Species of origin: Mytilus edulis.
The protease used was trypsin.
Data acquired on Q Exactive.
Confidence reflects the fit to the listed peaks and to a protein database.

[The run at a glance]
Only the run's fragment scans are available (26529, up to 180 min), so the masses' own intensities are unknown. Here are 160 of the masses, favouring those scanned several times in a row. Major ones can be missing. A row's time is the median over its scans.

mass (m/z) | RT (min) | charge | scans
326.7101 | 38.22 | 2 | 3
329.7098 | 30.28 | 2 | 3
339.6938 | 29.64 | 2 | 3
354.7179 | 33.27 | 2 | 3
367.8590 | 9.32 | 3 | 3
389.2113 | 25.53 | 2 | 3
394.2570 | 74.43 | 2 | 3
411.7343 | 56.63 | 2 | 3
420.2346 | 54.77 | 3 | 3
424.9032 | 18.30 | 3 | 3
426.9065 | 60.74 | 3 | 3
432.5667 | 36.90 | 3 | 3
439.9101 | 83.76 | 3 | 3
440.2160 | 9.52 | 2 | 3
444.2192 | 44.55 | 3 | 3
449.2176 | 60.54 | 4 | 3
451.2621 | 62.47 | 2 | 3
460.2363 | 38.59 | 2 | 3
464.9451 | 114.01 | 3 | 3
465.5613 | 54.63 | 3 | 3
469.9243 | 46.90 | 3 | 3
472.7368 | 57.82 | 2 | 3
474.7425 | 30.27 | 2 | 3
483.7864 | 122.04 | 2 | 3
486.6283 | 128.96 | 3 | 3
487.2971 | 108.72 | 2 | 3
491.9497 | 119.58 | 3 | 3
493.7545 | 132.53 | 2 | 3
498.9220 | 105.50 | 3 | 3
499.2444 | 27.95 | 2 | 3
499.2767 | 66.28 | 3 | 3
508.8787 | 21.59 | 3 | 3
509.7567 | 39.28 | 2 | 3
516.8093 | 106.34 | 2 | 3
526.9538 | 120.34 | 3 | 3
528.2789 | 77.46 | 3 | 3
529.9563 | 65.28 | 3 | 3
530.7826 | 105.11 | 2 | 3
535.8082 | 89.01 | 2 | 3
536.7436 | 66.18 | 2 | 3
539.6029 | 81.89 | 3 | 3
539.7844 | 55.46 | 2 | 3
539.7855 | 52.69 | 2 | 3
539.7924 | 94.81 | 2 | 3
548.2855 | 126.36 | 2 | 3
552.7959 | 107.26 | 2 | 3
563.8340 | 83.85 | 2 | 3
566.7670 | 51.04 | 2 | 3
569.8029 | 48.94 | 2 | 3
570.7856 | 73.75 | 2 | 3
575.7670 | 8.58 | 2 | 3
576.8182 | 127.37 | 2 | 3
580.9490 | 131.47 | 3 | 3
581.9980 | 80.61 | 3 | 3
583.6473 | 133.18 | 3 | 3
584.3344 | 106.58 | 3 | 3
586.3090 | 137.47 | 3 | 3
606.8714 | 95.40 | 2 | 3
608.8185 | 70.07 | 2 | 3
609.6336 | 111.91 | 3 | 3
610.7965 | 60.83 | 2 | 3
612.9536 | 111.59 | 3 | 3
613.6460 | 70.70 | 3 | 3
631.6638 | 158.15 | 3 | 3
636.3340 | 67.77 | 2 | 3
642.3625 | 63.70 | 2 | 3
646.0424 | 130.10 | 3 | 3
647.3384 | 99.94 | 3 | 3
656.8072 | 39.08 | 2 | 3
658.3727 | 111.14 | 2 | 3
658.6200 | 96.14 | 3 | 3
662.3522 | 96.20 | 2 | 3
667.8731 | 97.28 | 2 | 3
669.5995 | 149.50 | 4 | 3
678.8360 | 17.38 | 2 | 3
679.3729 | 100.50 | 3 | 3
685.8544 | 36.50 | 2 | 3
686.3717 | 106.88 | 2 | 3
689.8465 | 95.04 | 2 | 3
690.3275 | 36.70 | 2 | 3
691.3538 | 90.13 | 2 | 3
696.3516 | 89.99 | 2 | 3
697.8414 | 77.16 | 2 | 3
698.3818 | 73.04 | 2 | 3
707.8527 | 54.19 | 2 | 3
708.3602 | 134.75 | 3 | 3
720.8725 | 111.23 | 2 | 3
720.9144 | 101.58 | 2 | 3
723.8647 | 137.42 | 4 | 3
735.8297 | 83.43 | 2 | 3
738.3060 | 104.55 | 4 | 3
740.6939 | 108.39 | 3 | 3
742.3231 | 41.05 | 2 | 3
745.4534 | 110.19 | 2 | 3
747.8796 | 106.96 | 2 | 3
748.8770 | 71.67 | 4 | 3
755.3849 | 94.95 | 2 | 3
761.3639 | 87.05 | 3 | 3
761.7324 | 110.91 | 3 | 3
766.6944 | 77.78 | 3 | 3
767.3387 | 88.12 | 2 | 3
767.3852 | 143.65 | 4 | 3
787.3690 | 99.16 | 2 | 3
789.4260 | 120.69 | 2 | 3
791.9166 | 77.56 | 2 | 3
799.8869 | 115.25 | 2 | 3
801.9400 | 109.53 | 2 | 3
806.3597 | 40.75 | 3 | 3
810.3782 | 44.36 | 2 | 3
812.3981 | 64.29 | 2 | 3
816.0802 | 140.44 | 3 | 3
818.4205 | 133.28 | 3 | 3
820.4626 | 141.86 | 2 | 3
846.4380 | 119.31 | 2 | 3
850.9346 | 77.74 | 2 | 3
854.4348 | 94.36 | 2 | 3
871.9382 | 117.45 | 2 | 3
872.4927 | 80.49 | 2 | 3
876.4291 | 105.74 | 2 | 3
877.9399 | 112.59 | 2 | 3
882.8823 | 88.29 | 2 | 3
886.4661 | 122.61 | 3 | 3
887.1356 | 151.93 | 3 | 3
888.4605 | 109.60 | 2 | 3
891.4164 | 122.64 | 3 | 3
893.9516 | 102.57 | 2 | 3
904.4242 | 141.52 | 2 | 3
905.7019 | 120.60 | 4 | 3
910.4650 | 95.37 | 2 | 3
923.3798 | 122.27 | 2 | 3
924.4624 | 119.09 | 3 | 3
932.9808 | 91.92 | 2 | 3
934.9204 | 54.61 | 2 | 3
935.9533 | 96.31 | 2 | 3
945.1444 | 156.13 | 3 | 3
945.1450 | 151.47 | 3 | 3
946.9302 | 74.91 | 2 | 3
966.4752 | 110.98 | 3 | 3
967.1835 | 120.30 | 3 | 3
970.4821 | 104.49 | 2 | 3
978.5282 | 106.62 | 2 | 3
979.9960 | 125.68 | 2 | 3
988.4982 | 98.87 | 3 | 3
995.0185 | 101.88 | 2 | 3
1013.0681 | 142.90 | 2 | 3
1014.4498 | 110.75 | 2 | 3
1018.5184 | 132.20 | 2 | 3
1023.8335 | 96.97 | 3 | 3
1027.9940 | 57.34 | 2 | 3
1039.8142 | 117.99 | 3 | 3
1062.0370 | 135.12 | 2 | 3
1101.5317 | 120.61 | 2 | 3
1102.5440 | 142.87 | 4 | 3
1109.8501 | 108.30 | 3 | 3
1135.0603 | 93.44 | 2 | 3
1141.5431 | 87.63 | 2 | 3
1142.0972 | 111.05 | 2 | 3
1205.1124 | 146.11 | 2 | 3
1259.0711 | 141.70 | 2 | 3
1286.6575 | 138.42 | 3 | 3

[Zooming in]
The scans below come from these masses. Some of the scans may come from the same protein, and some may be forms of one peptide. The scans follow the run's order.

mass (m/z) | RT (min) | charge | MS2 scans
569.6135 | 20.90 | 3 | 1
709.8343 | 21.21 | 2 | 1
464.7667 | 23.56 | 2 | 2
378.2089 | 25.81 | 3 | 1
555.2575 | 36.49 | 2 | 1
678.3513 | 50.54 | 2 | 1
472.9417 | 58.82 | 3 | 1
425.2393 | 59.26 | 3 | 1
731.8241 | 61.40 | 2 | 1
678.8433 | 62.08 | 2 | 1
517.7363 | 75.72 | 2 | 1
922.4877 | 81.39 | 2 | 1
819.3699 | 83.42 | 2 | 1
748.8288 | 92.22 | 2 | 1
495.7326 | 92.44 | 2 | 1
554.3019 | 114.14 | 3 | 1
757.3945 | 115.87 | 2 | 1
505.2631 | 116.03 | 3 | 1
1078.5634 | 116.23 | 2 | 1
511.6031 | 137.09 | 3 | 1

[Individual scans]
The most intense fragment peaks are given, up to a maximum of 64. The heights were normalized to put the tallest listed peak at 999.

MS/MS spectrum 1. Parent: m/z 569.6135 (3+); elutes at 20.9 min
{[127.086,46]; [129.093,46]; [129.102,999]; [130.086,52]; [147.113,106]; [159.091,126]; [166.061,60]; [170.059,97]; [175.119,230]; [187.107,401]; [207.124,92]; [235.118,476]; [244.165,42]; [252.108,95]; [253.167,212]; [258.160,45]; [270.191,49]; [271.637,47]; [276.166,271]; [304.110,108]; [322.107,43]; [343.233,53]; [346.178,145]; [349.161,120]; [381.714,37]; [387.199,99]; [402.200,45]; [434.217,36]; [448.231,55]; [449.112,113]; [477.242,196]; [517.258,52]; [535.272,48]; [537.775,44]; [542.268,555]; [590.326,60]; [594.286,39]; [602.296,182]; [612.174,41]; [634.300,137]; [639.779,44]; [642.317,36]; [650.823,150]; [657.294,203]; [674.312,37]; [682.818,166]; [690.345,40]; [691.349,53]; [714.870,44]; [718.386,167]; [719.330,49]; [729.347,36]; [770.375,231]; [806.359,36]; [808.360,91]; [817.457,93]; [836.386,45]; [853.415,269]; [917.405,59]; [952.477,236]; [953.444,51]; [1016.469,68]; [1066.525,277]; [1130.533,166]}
Peak labels:
m/z 175.12: y1
m/z 187.11: a2
m/z 258.16: y2-H2O
m/z 271.64: y4++
m/z 276.17: y2
m/z 346.18: b6++
m/z 349.16: internal PHN
m/z 387.20: y3-H2O
m/z 448.23: internal PHNV
m/z 517.26: b9-NH3++
m/z 542.27: y4
m/z 602.30: y10-CH4SO++
m/z 634.30: y10++
m/z 650.82: y11-CH4SO++
m/z 657.29: y5
m/z 674.31: y11-NH3++
m/z 682.82: y11++
m/z 691.35: b6
m/z 770.38: y6
m/z 853.42: y7-CH4SO
m/z 917.41: y7
m/z 952.48: y8-CH4SO
m/z 1016.47: y8
m/z 1066.53: y9-CH4SO
m/z 1130.53: y9
Possible identities:
#1 DVKPHNVM[Oxidation]IDHETR, 99%
From: non-specific serine/threonine protein kinase (MEDL_64038, A0A8S3VCH1)

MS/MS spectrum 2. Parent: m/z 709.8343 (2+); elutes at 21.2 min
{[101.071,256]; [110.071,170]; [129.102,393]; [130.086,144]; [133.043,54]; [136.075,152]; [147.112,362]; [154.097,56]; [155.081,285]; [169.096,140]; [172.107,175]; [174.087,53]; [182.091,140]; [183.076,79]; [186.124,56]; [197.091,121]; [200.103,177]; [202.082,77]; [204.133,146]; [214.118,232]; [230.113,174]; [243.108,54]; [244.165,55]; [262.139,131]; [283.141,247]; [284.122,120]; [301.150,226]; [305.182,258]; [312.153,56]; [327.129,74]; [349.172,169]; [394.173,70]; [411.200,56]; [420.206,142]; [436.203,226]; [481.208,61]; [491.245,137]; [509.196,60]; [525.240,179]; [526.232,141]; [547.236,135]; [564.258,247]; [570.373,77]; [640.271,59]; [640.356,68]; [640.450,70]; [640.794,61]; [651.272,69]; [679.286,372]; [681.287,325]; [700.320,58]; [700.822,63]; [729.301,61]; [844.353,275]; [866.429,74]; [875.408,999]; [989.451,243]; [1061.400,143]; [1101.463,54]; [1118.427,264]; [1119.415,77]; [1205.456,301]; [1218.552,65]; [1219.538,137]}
Peak labels:
m/z 101.07: a1
m/z 129.10: y1-H2O
m/z 130.09: y1-NH3
m/z 147.11: y1
m/z 172.11: a2
m/z 182.09: b2-H2O
m/z 183.08: b2-NH3
m/z 200.10: b2
m/z 230.11: internal TQ
m/z 243.11: internal QN
m/z 262.14: y2
m/z 283.14: b3-H2O
m/z 284.12: b3-NH3
m/z 301.15: b3
m/z 312.15: internal PVD
m/z 349.17: y3
m/z 411.20: b4-H2O
m/z 436.20: y4
m/z 525.24: b5-H2O
m/z 547.24: y5-NH3
m/z 564.26: y5
m/z 679.29: y6
m/z 700.32: precursor-H2O++
m/z 700.82: precursor-NH3++
m/z 875.41: y8
m/z 989.45: y9
m/z 1218.55: y11
Possible identities:
#1 QATQNPVDQSSDK as its M+1 isotope, 99%
From: Vitellogenin (MEDL_8662, A0A8S3QDI8)

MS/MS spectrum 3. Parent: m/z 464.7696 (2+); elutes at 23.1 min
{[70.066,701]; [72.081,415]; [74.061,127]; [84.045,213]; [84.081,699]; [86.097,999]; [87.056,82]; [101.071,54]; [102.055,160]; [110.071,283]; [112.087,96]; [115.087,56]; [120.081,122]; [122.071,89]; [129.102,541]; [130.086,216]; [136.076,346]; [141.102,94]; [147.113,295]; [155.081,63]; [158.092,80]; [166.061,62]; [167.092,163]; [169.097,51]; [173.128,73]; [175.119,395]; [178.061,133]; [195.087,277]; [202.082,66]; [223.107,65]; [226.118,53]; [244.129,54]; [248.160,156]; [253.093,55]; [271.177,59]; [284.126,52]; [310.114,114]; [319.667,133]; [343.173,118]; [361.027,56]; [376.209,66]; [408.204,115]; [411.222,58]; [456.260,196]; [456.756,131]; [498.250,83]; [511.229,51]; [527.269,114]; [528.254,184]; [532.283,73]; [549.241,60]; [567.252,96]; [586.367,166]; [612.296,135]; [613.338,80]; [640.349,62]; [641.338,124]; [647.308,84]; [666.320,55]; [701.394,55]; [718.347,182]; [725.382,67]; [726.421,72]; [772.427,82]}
Peak labels:
m/z 86.10: imm L/I
m/z 87.06: imm N
m/z 112.09: imm R-NH3
m/z 158.09: y1-NH3
m/z 175.12: y1
m/z 271.18: y2-NH3
m/z 343.17: b3
m/z 456.26: precursor-NH3++
m/z 511.23: b5-NH3
m/z 528.25: b5
m/z 586.37: y5
m/z 613.34: a6
m/z 641.34: b6
m/z 701.39: y6
m/z 772.43: y7
Possible identities:
#1 RADANILR, 99%
From: Vitellogenin (MEDL_8662, A0A8S3QDI8)
Likely also present: GHDKEVLNSYTK (3+), giving y1 147.11, b2 195.09, y2 248.16, b3 310.11, y3 411.22, b5 567.25, y5 612.30, b6 666.32, y6 725.38

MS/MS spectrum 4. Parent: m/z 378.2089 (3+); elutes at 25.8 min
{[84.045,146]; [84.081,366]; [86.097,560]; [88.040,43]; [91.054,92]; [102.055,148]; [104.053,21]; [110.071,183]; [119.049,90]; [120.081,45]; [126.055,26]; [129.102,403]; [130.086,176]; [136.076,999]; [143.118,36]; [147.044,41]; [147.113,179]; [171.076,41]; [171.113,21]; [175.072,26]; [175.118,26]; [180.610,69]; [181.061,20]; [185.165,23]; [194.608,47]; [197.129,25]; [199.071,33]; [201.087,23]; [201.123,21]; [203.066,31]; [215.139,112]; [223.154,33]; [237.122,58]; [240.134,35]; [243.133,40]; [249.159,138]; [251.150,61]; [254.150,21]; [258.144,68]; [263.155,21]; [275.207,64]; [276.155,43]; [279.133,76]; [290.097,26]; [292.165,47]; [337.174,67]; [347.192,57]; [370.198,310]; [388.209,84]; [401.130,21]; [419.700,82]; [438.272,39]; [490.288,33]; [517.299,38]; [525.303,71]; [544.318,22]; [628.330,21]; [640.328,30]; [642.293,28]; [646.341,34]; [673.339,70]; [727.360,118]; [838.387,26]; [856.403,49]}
Peak labels:
m/z 84.05: imm E-H2O
m/z 84.08: imm K-NH3
m/z 86.10: imm L/I
m/z 102.06: imm E
m/z 110.07: imm H
m/z 129.10: y1-H2O
m/z 130.09: y1-NH3
m/z 147.11: y1
m/z 194.61: b3++
m/z 223.15: a2
m/z 251.15: b2
m/z 258.14: y2-H2O
m/z 276.16: y2
m/z 337.17: b6++
m/z 347.19: y3
m/z 370.20: b3-H2O
m/z 388.21: b3
m/z 517.30: y5
m/z 628.33: y6-H2O
m/z 646.34: y6
m/z 673.34: b6
Possible identities:
#1 HIHVEGIAEK, 99%
From: Vitellogenin (MEDL_8662, A0A8S3QDI8)

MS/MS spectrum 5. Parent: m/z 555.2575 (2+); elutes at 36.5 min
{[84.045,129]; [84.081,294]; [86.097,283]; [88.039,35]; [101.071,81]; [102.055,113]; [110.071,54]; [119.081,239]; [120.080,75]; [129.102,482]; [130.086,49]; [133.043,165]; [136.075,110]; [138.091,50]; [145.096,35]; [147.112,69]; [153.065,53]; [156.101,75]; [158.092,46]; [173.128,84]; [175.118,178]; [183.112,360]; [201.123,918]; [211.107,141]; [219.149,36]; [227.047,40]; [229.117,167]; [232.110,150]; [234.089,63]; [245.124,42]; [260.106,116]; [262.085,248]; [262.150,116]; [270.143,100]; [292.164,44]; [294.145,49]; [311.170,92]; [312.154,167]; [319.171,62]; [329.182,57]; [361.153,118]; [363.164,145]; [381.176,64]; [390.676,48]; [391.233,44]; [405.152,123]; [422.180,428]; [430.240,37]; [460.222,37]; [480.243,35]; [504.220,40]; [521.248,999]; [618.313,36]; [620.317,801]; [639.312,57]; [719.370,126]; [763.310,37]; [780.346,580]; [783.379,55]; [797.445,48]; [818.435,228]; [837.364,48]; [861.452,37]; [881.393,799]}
Peak labels:
m/z 84.05: imm E-H2O
m/z 102.06: a1
m/z 133.04: imm C(cam)
m/z 158.09: y1-NH3
m/z 175.12: y1
m/z 201.12: a2
m/z 211.11: b2-H2O
m/z 229.12: b2
m/z 232.11: internal C[Carbamidomethyl]V-CO
m/z 234.09: internal TC[Carbamidomethyl]-CO
m/z 245.12: y2-NH3
m/z 260.11: internal C[Carbamidomethyl]V
m/z 262.09: internal TC[Carbamidomethyl]
m/z 262.15: y2
m/z 312.15: b3-H2O
m/z 361.15: internal VTC[Carbamidomethyl]
m/z 390.68: y6++
m/z 405.15: y3-NH3
m/z 422.18: y3
m/z 460.22: internal VTC[Carbamidomethyl]V
m/z 504.22: y4-NH3
m/z 521.25: y4
m/z 620.32: y5
m/z 780.35: y6
m/z 881.39: y7
Possible identities:
#1 EVTC[Carbamidomethyl]VVC[Carbamidomethyl]SR, 99%
From: Uncharacterized protein (MEDL_42091, A0A8S3TG42)
Likely also present: YKVTALDGSR (2+), giving b2 292.16, y3 319.17, b3 391.23, y7 719.37, y8 818.44

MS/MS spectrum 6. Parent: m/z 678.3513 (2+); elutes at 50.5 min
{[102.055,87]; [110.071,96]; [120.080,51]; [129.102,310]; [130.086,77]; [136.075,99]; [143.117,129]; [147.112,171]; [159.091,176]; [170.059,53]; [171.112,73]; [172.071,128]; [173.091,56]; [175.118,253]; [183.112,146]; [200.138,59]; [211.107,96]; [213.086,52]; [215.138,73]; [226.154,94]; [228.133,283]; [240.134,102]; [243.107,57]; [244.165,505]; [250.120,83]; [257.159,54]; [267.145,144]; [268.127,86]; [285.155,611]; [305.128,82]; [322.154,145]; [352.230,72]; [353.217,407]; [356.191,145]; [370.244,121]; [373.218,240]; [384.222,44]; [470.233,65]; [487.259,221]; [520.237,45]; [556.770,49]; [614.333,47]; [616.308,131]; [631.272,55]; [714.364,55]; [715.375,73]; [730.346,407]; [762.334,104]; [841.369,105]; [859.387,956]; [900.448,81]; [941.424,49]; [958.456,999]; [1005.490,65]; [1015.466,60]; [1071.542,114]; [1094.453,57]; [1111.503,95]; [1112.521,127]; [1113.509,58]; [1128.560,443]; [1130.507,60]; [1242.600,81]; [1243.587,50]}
Peak labels:
m/z 102.06: imm E
m/z 143.12: internal GL-CO
m/z 171.11: internal GL
m/z 172.07: internal NG
m/z 175.12: y1
m/z 200.14: a2
m/z 211.11: b2-NH3
m/z 228.13: b2
m/z 257.16: a3
m/z 267.15: b3-H2O
m/z 268.13: b3-NH3
m/z 285.16: b3
m/z 356.19: y3-NH3
m/z 373.22: y3
m/z 384.22: internal NGLV
m/z 470.23: y4-NH3
m/z 487.26: y4
m/z 616.31: y5
m/z 730.35: y6
m/z 841.37: y7-H2O
m/z 859.39: y7
m/z 941.42: y8-NH3
m/z 958.46: y8
m/z 1071.54: y9
m/z 1128.56: y10
m/z 1242.60: y11
Possible identities:
#1 LNGLVENENPTR, 99%
From: Vitellogenin (MEDL_8662, A0A8S3QDI8)

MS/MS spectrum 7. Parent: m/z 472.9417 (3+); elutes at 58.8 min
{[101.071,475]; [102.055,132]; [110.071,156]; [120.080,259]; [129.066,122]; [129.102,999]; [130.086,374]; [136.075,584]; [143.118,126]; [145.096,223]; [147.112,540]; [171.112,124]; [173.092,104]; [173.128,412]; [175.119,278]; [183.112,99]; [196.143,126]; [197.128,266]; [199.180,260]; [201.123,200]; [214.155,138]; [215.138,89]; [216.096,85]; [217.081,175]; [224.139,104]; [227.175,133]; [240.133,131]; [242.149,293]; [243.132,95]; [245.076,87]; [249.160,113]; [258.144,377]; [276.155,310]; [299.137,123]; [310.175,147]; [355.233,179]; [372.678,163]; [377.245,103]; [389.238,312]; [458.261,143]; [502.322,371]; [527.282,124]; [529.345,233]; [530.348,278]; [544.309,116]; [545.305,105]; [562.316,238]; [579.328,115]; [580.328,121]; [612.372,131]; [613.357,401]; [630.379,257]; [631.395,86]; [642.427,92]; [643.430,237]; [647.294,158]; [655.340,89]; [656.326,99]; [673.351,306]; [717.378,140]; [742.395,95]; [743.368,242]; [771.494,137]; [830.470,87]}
Peak labels:
m/z 101.07: imm Q
m/z 102.06: imm E
m/z 129.10: y1-H2O
m/z 130.09: y1-NH3
m/z 147.11: y1
m/z 258.14: y2-H2O
m/z 276.16: y2
m/z 355.23: internal IQL
m/z 389.24: y3
m/z 458.26: b4
m/z 502.32: y4
m/z 527.28: b5-H2O
m/z 562.32: b10-NH3++
m/z 612.37: y5-H2O
m/z 613.36: y5-NH3
m/z 630.38: y5
m/z 655.34: b6-H2O
m/z 656.33: b6-NH3
m/z 673.35: b6
Possible identities:
#1 KISESQIQLLEK as its M+1 isotope, 99%
From: Vitellogenin (MEDL_8662, A0A8S3QDI8)

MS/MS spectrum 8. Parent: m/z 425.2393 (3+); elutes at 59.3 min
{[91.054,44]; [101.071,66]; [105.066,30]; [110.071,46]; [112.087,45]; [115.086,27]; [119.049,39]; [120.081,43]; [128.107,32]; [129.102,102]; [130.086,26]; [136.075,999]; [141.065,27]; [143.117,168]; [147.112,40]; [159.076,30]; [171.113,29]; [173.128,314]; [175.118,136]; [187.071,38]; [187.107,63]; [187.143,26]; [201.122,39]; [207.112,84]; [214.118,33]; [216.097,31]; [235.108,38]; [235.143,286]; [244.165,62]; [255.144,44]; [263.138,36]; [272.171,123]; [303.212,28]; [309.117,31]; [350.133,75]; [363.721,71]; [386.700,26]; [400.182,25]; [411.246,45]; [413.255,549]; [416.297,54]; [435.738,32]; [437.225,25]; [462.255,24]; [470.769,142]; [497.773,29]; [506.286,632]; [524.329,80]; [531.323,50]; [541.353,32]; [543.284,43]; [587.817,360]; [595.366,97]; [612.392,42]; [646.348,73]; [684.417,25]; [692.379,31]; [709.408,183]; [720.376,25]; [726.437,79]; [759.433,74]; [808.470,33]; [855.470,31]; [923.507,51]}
Peak labels:
m/z 112.09: imm R-NH3
m/z 136.08: imm Y
m/z 159.08: internal AD-CO
m/z 175.12: y1
m/z 187.07: internal AD
m/z 207.11: internal YA-CO
m/z 214.12: internal VN
m/z 235.11: internal YA
m/z 235.14: a2
m/z 255.14: y2-NH3
m/z 263.14: b2
m/z 272.17: y2
m/z 350.13: internal YAD
m/z 363.72: y6++
m/z 400.18: internal ADVN
m/z 411.25: y3-NH3
m/z 413.26: y7++
m/z 462.26: y8-NH3++
m/z 470.77: y8++
m/z 497.77: y9-NH3++
m/z 506.29: y9++
m/z 524.33: y4-NH3
m/z 541.35: y4
m/z 587.82: y10++
m/z 595.37: y5-NH3
m/z 612.39: y5
m/z 709.41: y6-NH3
m/z 726.44: y6
m/z 808.47: y7-NH3
m/z 923.51: y8-NH3
Possible identities:
#1 VYADVNALRPR, 99%
From: non-specific serine/threonine protein kinase (MEDL_64038, A0A8S3VCH1)

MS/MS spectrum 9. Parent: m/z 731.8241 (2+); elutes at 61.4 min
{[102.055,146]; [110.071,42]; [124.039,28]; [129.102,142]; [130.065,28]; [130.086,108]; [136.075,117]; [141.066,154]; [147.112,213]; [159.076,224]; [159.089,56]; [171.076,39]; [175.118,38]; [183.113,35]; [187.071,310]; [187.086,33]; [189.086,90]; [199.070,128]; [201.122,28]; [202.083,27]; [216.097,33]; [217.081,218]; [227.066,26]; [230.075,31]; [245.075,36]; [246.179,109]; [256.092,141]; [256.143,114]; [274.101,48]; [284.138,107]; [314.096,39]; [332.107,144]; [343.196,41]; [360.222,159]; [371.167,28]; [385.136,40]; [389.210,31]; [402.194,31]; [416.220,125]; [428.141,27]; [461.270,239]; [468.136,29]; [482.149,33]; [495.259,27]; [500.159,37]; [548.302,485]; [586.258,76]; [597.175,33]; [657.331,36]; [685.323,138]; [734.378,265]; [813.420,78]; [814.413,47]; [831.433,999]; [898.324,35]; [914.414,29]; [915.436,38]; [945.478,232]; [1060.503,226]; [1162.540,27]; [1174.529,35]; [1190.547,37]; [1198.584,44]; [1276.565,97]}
Peak labels:
m/z 102.06: imm E
m/z 129.10: y1-H2O
m/z 130.09: y1-NH3
m/z 147.11: y1
m/z 159.08: a2
m/z 159.09: imm W
m/z 171.08: internal ST-H2O
m/z 187.07: b2
m/z 189.09: internal ST
m/z 199.07: internal ES-H2O
m/z 202.08: internal DN-CO
m/z 216.10: internal TN
m/z 217.08: internal ES
m/z 227.07: internal ED-H2O
m/z 230.08: internal DN
m/z 245.08: internal ED
m/z 246.18: y2
m/z 256.09: b3-H2O
m/z 256.14: internal PW-CO
m/z 274.10: b3
m/z 284.14: internal PW
m/z 314.10: internal SED-H2O
m/z 332.11: internal SED
m/z 343.20: y3-NH3
m/z 360.22: y3
m/z 371.17: internal PWS
m/z 385.14: b4-H2O
m/z 402.19: internal STNV
m/z 416.22: y7++
m/z 461.27: y4
m/z 500.16: b5-H2O
m/z 548.30: y5
m/z 586.26: internal PWSTN
m/z 685.32: internal PWSTNV
m/z 734.38: y6
m/z 813.42: y7-H2O
m/z 814.41: y7-NH3
m/z 831.43: y7
m/z 898.32: b8-NH3
m/z 945.48: y8
m/z 1060.50: y9
m/z 1276.57: y11
Possible identities:
#1 GESEDNPWSTNVK, 99%
From: a variant or close relative of Vitellogenin (MEDL_8662, A0A8S3QDI8)

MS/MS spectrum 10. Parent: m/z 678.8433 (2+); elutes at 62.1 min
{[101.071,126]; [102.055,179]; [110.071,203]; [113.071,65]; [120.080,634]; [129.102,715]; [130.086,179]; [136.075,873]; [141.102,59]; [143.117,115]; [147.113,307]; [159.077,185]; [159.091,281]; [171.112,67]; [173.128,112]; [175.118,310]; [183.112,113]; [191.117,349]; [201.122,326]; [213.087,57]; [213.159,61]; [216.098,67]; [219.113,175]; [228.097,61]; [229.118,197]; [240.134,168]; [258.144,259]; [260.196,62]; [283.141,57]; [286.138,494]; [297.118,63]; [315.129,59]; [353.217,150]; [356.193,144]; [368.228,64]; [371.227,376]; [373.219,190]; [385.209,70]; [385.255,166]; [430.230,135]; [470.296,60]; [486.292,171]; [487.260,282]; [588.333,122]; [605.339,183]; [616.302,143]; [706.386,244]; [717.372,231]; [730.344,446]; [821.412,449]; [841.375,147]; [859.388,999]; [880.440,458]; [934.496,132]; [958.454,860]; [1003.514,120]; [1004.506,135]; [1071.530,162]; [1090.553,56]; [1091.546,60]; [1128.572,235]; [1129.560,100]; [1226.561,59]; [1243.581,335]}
Relative to scan 6, the neutral mass is about 0.98 Da heavier. The peaks in common include that scan's y3, y4, y5, y6, y7, y8, y9 and y10. Moved by the same mass: that scan's b2 to 229.12, b3 to 286.14, y11 to 1243.58.
Peak labels:
m/z 102.06: imm E
m/z 175.12: y1
m/z 201.12: a2
m/z 229.12: b2
m/z 258.14: a3
m/z 286.14: b3
m/z 356.19: y3-NH3
m/z 373.22: y3
m/z 385.21: internal N[Deamidated]GLV
m/z 487.26: y4
m/z 616.30: y5
m/z 730.34: y6
m/z 841.38: y7-H2O
m/z 859.39: y7
m/z 958.45: y8
m/z 1071.53: y9
m/z 1128.57: y10
m/z 1226.56: y11-NH3
m/z 1243.58: y11
Possible identities:
#1 LN[Deamidated]GLVENENPTR, 99%
From: Vitellogenin (MEDL_8662, A0A8S3QDI8)

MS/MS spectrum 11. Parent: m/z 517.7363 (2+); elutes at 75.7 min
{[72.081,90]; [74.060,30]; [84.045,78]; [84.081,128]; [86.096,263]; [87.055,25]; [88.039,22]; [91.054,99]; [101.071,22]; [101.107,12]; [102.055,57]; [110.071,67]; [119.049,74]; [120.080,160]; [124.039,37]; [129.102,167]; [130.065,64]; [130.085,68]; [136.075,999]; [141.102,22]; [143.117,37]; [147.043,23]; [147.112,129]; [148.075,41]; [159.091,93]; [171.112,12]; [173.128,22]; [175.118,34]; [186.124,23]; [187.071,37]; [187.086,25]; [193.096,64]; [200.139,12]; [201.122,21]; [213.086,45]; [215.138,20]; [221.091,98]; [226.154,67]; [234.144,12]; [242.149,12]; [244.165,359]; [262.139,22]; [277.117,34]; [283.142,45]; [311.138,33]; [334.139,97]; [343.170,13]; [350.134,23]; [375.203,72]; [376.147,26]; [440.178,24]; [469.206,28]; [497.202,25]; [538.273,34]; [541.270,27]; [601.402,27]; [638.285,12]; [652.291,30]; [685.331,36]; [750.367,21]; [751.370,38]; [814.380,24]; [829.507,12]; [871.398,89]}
Peak labels:
m/z 84.05: imm E-H2O
m/z 84.08: imm K-NH3
m/z 101.11: imm K
m/z 102.06: imm E
m/z 120.08: imm F
m/z 129.10: y1-H2O
m/z 130.09: y1-NH3
m/z 136.08: imm Y
m/z 147.11: y1
m/z 187.07: internal GE
m/z 193.10: a2
m/z 221.09: b2
m/z 226.15: y2-H2O
m/z 244.17: y2
m/z 277.12: internal EF
m/z 283.14: internal FY-CO
m/z 311.14: internal FY
m/z 334.14: internal GEF
m/z 343.17: y5++
m/z 350.13: b3
m/z 375.20: y3
m/z 440.18: internal EFY
m/z 469.21: a4
m/z 497.20: b4
m/z 538.27: y4
m/z 685.33: y5
m/z 814.38: y6
m/z 871.40: y7
Possible identities:
#1 YGEFYMPK, 99%
From: Vitellogenin (MEDL_8662, A0A8S3QDI8)

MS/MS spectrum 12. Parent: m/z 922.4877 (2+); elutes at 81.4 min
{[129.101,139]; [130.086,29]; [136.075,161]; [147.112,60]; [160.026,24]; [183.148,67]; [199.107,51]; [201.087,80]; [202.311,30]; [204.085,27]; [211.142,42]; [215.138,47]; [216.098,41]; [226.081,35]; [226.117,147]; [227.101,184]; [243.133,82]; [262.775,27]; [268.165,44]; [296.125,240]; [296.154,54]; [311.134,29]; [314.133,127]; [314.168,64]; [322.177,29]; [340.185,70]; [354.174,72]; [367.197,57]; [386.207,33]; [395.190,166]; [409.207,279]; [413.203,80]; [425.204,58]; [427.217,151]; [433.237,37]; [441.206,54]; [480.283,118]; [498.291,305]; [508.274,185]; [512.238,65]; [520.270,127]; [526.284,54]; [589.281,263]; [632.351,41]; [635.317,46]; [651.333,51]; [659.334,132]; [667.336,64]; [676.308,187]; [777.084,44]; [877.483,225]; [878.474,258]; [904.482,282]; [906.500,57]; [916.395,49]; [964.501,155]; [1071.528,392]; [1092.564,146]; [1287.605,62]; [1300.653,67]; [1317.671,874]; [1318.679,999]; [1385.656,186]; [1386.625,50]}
Peak labels:
m/z 129.10: y1-H2O
m/z 130.09: y1-NH3
m/z 147.11: y1
m/z 183.15: a2
m/z 211.14: b2
m/z 296.13: internal PES-H2O
m/z 314.13: internal PES
m/z 322.18: b3-H2O
m/z 340.19: b3
m/z 354.17: internal PQQ
m/z 409.21: b4-H2O
m/z 413.20: internal PESV
m/z 427.22: b4
m/z 433.24: y4
m/z 441.21: internal PQQS
m/z 498.29: a5
m/z 508.27: b5-H2O
m/z 520.27: y5
m/z 526.28: b5
m/z 659.33: y12++
m/z 667.34: y6
m/z 964.50: y9
m/z 1092.56: y10
m/z 1300.65: y12-NH3
m/z 1317.67: y12
m/z 1318.68: y12 iso1
Possible identities:
#1 LPESVPQQSPLFSASQK as its M+1 isotope, 99%
From: Vitellogenin (MEDL_8662, A0A8S3QDI8)

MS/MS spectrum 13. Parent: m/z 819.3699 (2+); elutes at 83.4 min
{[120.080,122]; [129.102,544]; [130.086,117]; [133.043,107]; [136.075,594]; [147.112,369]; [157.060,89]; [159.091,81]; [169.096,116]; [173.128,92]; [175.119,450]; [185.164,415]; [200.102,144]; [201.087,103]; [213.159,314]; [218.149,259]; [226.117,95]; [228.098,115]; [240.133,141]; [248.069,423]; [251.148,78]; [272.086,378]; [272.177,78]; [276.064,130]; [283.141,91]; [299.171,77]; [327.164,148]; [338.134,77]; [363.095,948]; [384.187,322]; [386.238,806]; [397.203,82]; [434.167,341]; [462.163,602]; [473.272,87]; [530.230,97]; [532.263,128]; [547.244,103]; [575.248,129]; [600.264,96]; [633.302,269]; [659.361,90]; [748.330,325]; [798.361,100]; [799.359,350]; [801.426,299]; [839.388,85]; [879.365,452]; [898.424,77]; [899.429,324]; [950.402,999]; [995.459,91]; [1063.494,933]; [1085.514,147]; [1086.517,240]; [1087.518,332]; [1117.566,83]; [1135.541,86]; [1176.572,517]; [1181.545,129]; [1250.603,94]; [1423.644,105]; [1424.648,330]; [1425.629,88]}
Peak labels:
m/z 129.10: y1-H2O
m/z 130.09: y1-NH3
m/z 133.04: imm C(cam)
m/z 147.11: y1
m/z 169.10: internal PA
m/z 185.16: internal VI-CO
m/z 213.16: internal VI
m/z 218.15: y2
m/z 240.13: internal PAA
m/z 248.07: b2
m/z 276.06: internal C[Carbamidomethyl]D
m/z 327.16: internal SPAA
m/z 363.10: b3
m/z 386.24: y4
m/z 434.17: a4
m/z 462.16: b4
m/z 473.27: y5
m/z 575.25: b5
m/z 633.30: y6
m/z 748.33: y7
m/z 879.37: y8
m/z 950.40: y9
m/z 1063.49: y10
m/z 1176.57: y11
Possible identities:
#1 SC[Carbamidomethyl]DVILAMDC[Carbamidomethyl]SPAAK, 99%
From: Vitellogenin (MEDL_8662, A0A8S3QDI8)

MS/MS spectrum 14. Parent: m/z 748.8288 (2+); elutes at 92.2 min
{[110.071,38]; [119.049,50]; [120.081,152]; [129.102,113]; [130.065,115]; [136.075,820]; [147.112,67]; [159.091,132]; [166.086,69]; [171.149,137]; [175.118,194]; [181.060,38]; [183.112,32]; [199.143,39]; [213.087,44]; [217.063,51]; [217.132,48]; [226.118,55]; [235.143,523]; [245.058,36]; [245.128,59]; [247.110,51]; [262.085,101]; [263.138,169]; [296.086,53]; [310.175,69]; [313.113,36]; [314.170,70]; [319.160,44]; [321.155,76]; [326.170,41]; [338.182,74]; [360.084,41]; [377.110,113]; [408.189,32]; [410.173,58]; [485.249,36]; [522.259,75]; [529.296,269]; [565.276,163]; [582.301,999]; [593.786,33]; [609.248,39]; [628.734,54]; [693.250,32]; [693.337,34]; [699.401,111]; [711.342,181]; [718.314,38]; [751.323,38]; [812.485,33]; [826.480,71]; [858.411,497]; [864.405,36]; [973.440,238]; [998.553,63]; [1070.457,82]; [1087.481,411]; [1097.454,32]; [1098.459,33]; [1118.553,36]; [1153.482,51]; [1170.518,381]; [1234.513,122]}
Peak labels:
m/z 120.08: imm F
m/z 136.08: imm Y
m/z 175.12: y1
m/z 235.14: a2
m/z 245.13: b2-H2O
m/z 247.11: internal VM[Oxidation]
m/z 262.09: internal M[Oxidation]N
m/z 263.14: b2
m/z 321.16: y2-NH3
m/z 338.18: y2
m/z 377.11: internal M[Oxidation]ND
m/z 408.19: internal PFY
m/z 410.17: b3
m/z 485.25: y3
m/z 565.28: y4-NH3
m/z 582.30: y4
m/z 609.25: y9-NH3++
m/z 693.34: y5-H2O
m/z 711.34: y5
m/z 858.41: y6
m/z 973.44: y7
m/z 1070.46: y8-NH3
m/z 1087.48: y8
m/z 1170.52: y9-CH4SO
m/z 1234.51: y9
Possible identities:
#1 YVM[Oxidation]NDFEPFYR, 99%
From: Vitellogenin (MEDL_8662, A0A8S3QDI8)

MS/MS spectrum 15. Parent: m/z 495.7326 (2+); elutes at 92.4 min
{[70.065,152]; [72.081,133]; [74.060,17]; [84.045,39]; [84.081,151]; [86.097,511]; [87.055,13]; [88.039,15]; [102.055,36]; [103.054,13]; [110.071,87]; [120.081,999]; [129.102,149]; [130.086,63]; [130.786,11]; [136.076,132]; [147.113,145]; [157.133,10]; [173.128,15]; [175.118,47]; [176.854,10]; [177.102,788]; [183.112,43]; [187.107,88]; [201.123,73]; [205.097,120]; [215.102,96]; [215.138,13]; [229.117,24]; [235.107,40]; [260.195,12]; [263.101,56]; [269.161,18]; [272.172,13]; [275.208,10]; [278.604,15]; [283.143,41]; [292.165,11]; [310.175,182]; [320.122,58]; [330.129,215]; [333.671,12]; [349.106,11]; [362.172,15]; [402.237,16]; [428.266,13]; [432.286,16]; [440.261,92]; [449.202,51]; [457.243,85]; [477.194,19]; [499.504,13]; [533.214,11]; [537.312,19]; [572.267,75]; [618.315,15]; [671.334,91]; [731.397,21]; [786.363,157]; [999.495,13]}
Peak labels:
m/z 72.08: imm V
m/z 84.08: imm K-NH3
m/z 88.04: imm D
m/z 120.08: imm F
m/z 129.10: y1-H2O
m/z 130.09: y1-NH3
m/z 136.08: imm Y
m/z 147.11: y1
m/z 177.10: a2
m/z 187.11: internal DV-CO
m/z 205.10: b2
m/z 215.10: internal DV
m/z 235.11: internal FD-CO
m/z 263.10: internal FD
m/z 292.17: y2-H2O
m/z 310.18: y2
m/z 320.12: b3
m/z 330.13: internal DVD
m/z 362.17: internal FDV
m/z 457.24: y3
m/z 477.19: internal FDVD
m/z 572.27: y4
m/z 671.33: y5
m/z 786.36: y6
Possible identities:
#1 GFDVDFYK, 99%
From: Vitellogenin (MEDL_8662, A0A8S3QDI8)

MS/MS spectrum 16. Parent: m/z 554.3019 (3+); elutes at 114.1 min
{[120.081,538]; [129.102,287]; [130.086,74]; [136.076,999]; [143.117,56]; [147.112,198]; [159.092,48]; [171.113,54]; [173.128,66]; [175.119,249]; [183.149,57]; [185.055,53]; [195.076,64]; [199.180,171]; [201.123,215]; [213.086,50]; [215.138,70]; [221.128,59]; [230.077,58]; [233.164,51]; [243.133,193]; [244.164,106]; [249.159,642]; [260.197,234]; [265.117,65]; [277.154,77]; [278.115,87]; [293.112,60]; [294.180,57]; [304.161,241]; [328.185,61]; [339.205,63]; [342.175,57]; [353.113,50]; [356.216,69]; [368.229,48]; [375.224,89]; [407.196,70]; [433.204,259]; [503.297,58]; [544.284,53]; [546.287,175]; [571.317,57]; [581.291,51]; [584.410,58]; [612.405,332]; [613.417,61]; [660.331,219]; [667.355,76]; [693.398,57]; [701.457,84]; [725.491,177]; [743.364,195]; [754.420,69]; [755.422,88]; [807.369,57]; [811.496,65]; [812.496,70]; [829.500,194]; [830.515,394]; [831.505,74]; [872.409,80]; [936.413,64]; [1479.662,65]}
Peak labels:
m/z 175.12: y1
m/z 304.16: y2
m/z 356.22: internal LLE
m/z 433.20: y3
m/z 546.29: y4
m/z 584.41: a6
m/z 612.41: b6
m/z 660.33: y5
m/z 725.49: b7
m/z 743.36: y6-CH4SO
m/z 807.37: y6
m/z 872.41: y7-CH4SO
m/z 936.41: y7
Possible identities:
#1 KGILSLLEM[Oxidation]NLEER, 99%
From: Vitellogenin (MEDL_8662, A0A8S3QDI8)

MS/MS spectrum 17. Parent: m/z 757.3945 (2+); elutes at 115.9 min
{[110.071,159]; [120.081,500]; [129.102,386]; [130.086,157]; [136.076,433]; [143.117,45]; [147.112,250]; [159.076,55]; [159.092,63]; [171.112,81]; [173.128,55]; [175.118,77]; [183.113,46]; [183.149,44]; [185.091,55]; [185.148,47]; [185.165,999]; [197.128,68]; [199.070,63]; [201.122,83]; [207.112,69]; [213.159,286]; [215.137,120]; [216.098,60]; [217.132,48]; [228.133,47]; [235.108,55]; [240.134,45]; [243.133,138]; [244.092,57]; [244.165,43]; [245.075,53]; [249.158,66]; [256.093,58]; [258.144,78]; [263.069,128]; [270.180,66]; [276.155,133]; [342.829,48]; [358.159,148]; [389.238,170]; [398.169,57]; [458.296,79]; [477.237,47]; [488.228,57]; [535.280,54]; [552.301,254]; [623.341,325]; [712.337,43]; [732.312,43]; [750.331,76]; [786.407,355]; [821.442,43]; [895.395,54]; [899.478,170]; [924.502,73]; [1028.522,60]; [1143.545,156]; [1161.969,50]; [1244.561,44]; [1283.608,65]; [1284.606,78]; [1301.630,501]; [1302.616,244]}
Peak labels:
m/z 129.10: y1-H2O
m/z 130.09: y1-NH3
m/z 136.08: imm Y
m/z 143.12: internal LG-CO
m/z 147.11: y1
m/z 159.08: internal GT
m/z 171.11: internal LG
m/z 185.17: a2
m/z 207.11: internal YA-CO
m/z 213.16: b2
m/z 215.14: internal EL-CO
m/z 235.11: internal YA
m/z 243.13: internal EL
m/z 245.08: internal DE
m/z 258.14: y2-H2O
m/z 270.18: b3
m/z 276.16: y2
m/z 358.16: internal DEL
m/z 389.24: y3
m/z 398.17: internal YAY
m/z 535.28: y4-NH3
m/z 552.30: y4
m/z 623.34: y5
m/z 786.41: y6
m/z 899.48: y7
m/z 1028.52: y8
m/z 1143.55: y9
m/z 1283.61: y11-H2O
m/z 1284.61: y11-NH3
m/z 1301.63: y11
Possible identities:
#1 VLGTDELYAYIEK, 99%
From: non-specific serine/threonine protein kinase (MEDL_64038, A0A8S3VCH1)

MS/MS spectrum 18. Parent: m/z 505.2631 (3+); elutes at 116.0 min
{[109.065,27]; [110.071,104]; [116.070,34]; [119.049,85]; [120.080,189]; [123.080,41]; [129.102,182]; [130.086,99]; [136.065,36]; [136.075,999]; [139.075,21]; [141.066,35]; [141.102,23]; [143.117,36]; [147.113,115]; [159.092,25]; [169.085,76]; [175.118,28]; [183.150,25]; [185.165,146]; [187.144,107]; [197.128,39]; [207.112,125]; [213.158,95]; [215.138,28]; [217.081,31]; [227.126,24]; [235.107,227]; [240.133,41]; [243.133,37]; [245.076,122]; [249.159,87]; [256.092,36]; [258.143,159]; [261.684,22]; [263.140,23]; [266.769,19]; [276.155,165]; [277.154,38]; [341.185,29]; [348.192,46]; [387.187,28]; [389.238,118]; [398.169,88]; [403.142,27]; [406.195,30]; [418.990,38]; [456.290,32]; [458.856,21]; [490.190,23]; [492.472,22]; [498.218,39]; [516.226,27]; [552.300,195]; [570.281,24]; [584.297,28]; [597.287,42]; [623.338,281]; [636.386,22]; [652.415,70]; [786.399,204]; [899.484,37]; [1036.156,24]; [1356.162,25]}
The same neutral mass as scan 17, at another charge and at about the same time. Recurring here: scan 17's b2, y1, y2, y3, y4, y5, y6 and y7.
Peak labels:
m/z 129.10: y1-H2O
m/z 130.09: y1-NH3
m/z 136.08: imm Y
m/z 147.11: y1
m/z 185.17: a2
m/z 207.11: internal YA-CO
m/z 213.16: b2
m/z 215.14: internal EL-CO
m/z 217.08: internal TD
m/z 235.11: internal YA
m/z 243.13: internal EL
m/z 245.08: internal DE
m/z 249.16: internal LY-CO
m/z 258.14: y2-H2O
m/z 276.16: y2
m/z 277.15: internal LY
m/z 348.19: internal LYA
m/z 387.19: internal LGTD
m/z 389.24: y3
m/z 398.17: internal YAY
m/z 403.14: internal GTDE
m/z 406.20: internal ELY
m/z 552.30: y4
m/z 597.29: b6-H2O
m/z 623.34: y5
m/z 786.40: y6
m/z 899.48: y7
Possible identities:
#1 VLGTDELYAYIEK, 99%
From: non-specific serine/threonine protein kinase (MEDL_64038, A0A8S3VCH1)

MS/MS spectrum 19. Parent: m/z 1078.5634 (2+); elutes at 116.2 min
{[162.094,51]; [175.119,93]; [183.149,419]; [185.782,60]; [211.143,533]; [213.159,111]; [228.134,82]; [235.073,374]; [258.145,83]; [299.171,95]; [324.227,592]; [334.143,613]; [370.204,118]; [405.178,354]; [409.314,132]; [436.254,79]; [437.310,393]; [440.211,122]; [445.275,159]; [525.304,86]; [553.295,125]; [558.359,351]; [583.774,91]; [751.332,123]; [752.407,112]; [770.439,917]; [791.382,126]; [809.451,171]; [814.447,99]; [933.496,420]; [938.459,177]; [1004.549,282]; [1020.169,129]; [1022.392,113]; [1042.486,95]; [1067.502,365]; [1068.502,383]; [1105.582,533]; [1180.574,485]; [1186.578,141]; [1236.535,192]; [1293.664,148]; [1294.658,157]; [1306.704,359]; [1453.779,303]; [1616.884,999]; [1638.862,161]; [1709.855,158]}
Peak labels:
m/z 235.07: b2
m/z 258.15: internal SVA
m/z 299.17: internal AIN
m/z 334.14: b3
m/z 370.20: internal AINA
m/z 405.18: b4
m/z 440.21: internal PDIN
m/z 445.28: y4
m/z 553.30: y10++
m/z 558.36: y5
m/z 770.44: y7
m/z 933.50: y8
m/z 1105.58: y10
Possible identities:
#1 M[Oxidation]SVAINAFTVTAYPDINIAK as its M+1 isotope, 90%
From: Vitellogenin (MEDL_8662, A0A8S3QDI8)

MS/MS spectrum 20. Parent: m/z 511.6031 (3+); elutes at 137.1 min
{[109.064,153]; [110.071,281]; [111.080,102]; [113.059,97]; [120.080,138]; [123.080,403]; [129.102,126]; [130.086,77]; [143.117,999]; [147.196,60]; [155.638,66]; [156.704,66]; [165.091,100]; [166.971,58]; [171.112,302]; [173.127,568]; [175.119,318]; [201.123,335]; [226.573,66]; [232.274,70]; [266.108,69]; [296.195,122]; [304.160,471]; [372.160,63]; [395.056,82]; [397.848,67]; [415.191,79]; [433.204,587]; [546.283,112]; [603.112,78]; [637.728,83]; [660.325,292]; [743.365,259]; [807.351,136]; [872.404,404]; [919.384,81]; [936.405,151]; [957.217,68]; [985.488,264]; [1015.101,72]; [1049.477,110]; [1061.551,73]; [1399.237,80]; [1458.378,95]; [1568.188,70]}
Against scan 16, the neutral mass is about 128.10 Da lighter. Shared peaks include that scan's y1, y2, y3, y4, y5, y6 and y7.
Peak labels:
m/z 143.12: a2
m/z 171.11: b2
m/z 173.13: internal LS-CO
m/z 175.12: y1
m/z 201.12: internal LS
m/z 304.16: y2
m/z 415.19: y3-H2O
m/z 433.20: y3
m/z 546.28: y4
m/z 660.33: y5
m/z 743.37: y6-CH4SO
m/z 807.35: y6
m/z 872.40: y7-CH4SO
m/z 919.38: y7-NH3
m/z 936.41: y7
m/z 985.49: y8-CH4SO
m/z 1049.48: y8
Possible identities:
#1 GILSLLEM[Oxidation]NLEER, 99%
From: Vitellogenin (MEDL_8662, A0A8S3QDI8)

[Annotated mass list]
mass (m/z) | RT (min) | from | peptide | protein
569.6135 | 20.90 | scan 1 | DVKPHNVM[Oxidation]IDHETR | non-specific serine/threonine protein kinase (A0A8S3VCH1)
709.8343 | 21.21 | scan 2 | QATQNPVDQSSDK as its M+1 isotope | Vitellogenin (A0A8S3QDI8)
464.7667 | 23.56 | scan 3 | RADANILR | Vitellogenin (A0A8S3QDI8)
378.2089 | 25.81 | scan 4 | HIHVEGIAEK | Vitellogenin (A0A8S3QDI8)
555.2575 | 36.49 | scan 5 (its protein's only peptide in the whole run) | EVTC[Carbamidomethyl]VVC[Carbamidomethyl]SR | Uncharacterized protein (A0A8S3TG42) (rests on one peptide)
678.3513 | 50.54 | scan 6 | LNGLVENENPTR | Vitellogenin (A0A8S3QDI8)
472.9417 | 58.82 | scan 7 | KISESQIQLLEK as its M+1 isotope | Vitellogenin (A0A8S3QDI8)
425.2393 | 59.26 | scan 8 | VYADVNALRPR | non-specific serine/threonine protein kinase (A0A8S3VCH1)
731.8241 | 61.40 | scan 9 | GESEDNPWSTNVK | a variant or close relative of Vitellogenin (A0A8S3QDI8)
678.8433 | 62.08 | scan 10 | LN[Deamidated]GLVENENPTR | Vitellogenin (A0A8S3QDI8)
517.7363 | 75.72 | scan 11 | YGEFYMPK | Vitellogenin (A0A8S3QDI8)
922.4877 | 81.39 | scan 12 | LPESVPQQSPLFSASQK as its M+1 isotope | Vitellogenin (A0A8S3QDI8)
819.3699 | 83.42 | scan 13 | SC[Carbamidomethyl]DVILAMDC[Carbamidomethyl]SPAAK | Vitellogenin (A0A8S3QDI8)
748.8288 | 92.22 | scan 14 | YVM[Oxidation]NDFEPFYR | Vitellogenin (A0A8S3QDI8)
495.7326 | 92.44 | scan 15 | GFDVDFYK | Vitellogenin (A0A8S3QDI8)
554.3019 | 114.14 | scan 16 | KGILSLLEM[Oxidation]NLEER | Vitellogenin (A0A8S3QDI8)
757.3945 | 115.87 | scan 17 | VLGTDELYAYIEK | non-specific serine/threonine protein kinase (A0A8S3VCH1)
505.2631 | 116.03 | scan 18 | VLGTDELYAYIEK | non-specific serine/threonine protein kinase (A0A8S3VCH1)
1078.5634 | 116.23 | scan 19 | M[Oxidation]SVAINAFTVTAYPDINIAK as its M+1 isotope | Vitellogenin (A0A8S3QDI8)
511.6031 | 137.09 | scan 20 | GILSLLEM[Oxidation]NLEER | Vitellogenin (A0A8S3QDI8)

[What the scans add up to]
- Scans 1, 8, 17 and 18: 3 peptides of non-specific serine/threonine protein kinase (MEDL_64038, A0A8S3VCH1). These scans cover residues 9-19, 154-167 and 246-258 of its 388 residues.
- Scans 2, 3, 4, 6, 7, 9, 10, 11, 12, 13, 14, 15, 16, 19 and 20: 14 peptides of Vitellogenin (MEDL_8662, A0A8S3QDI8) or of its close relatives.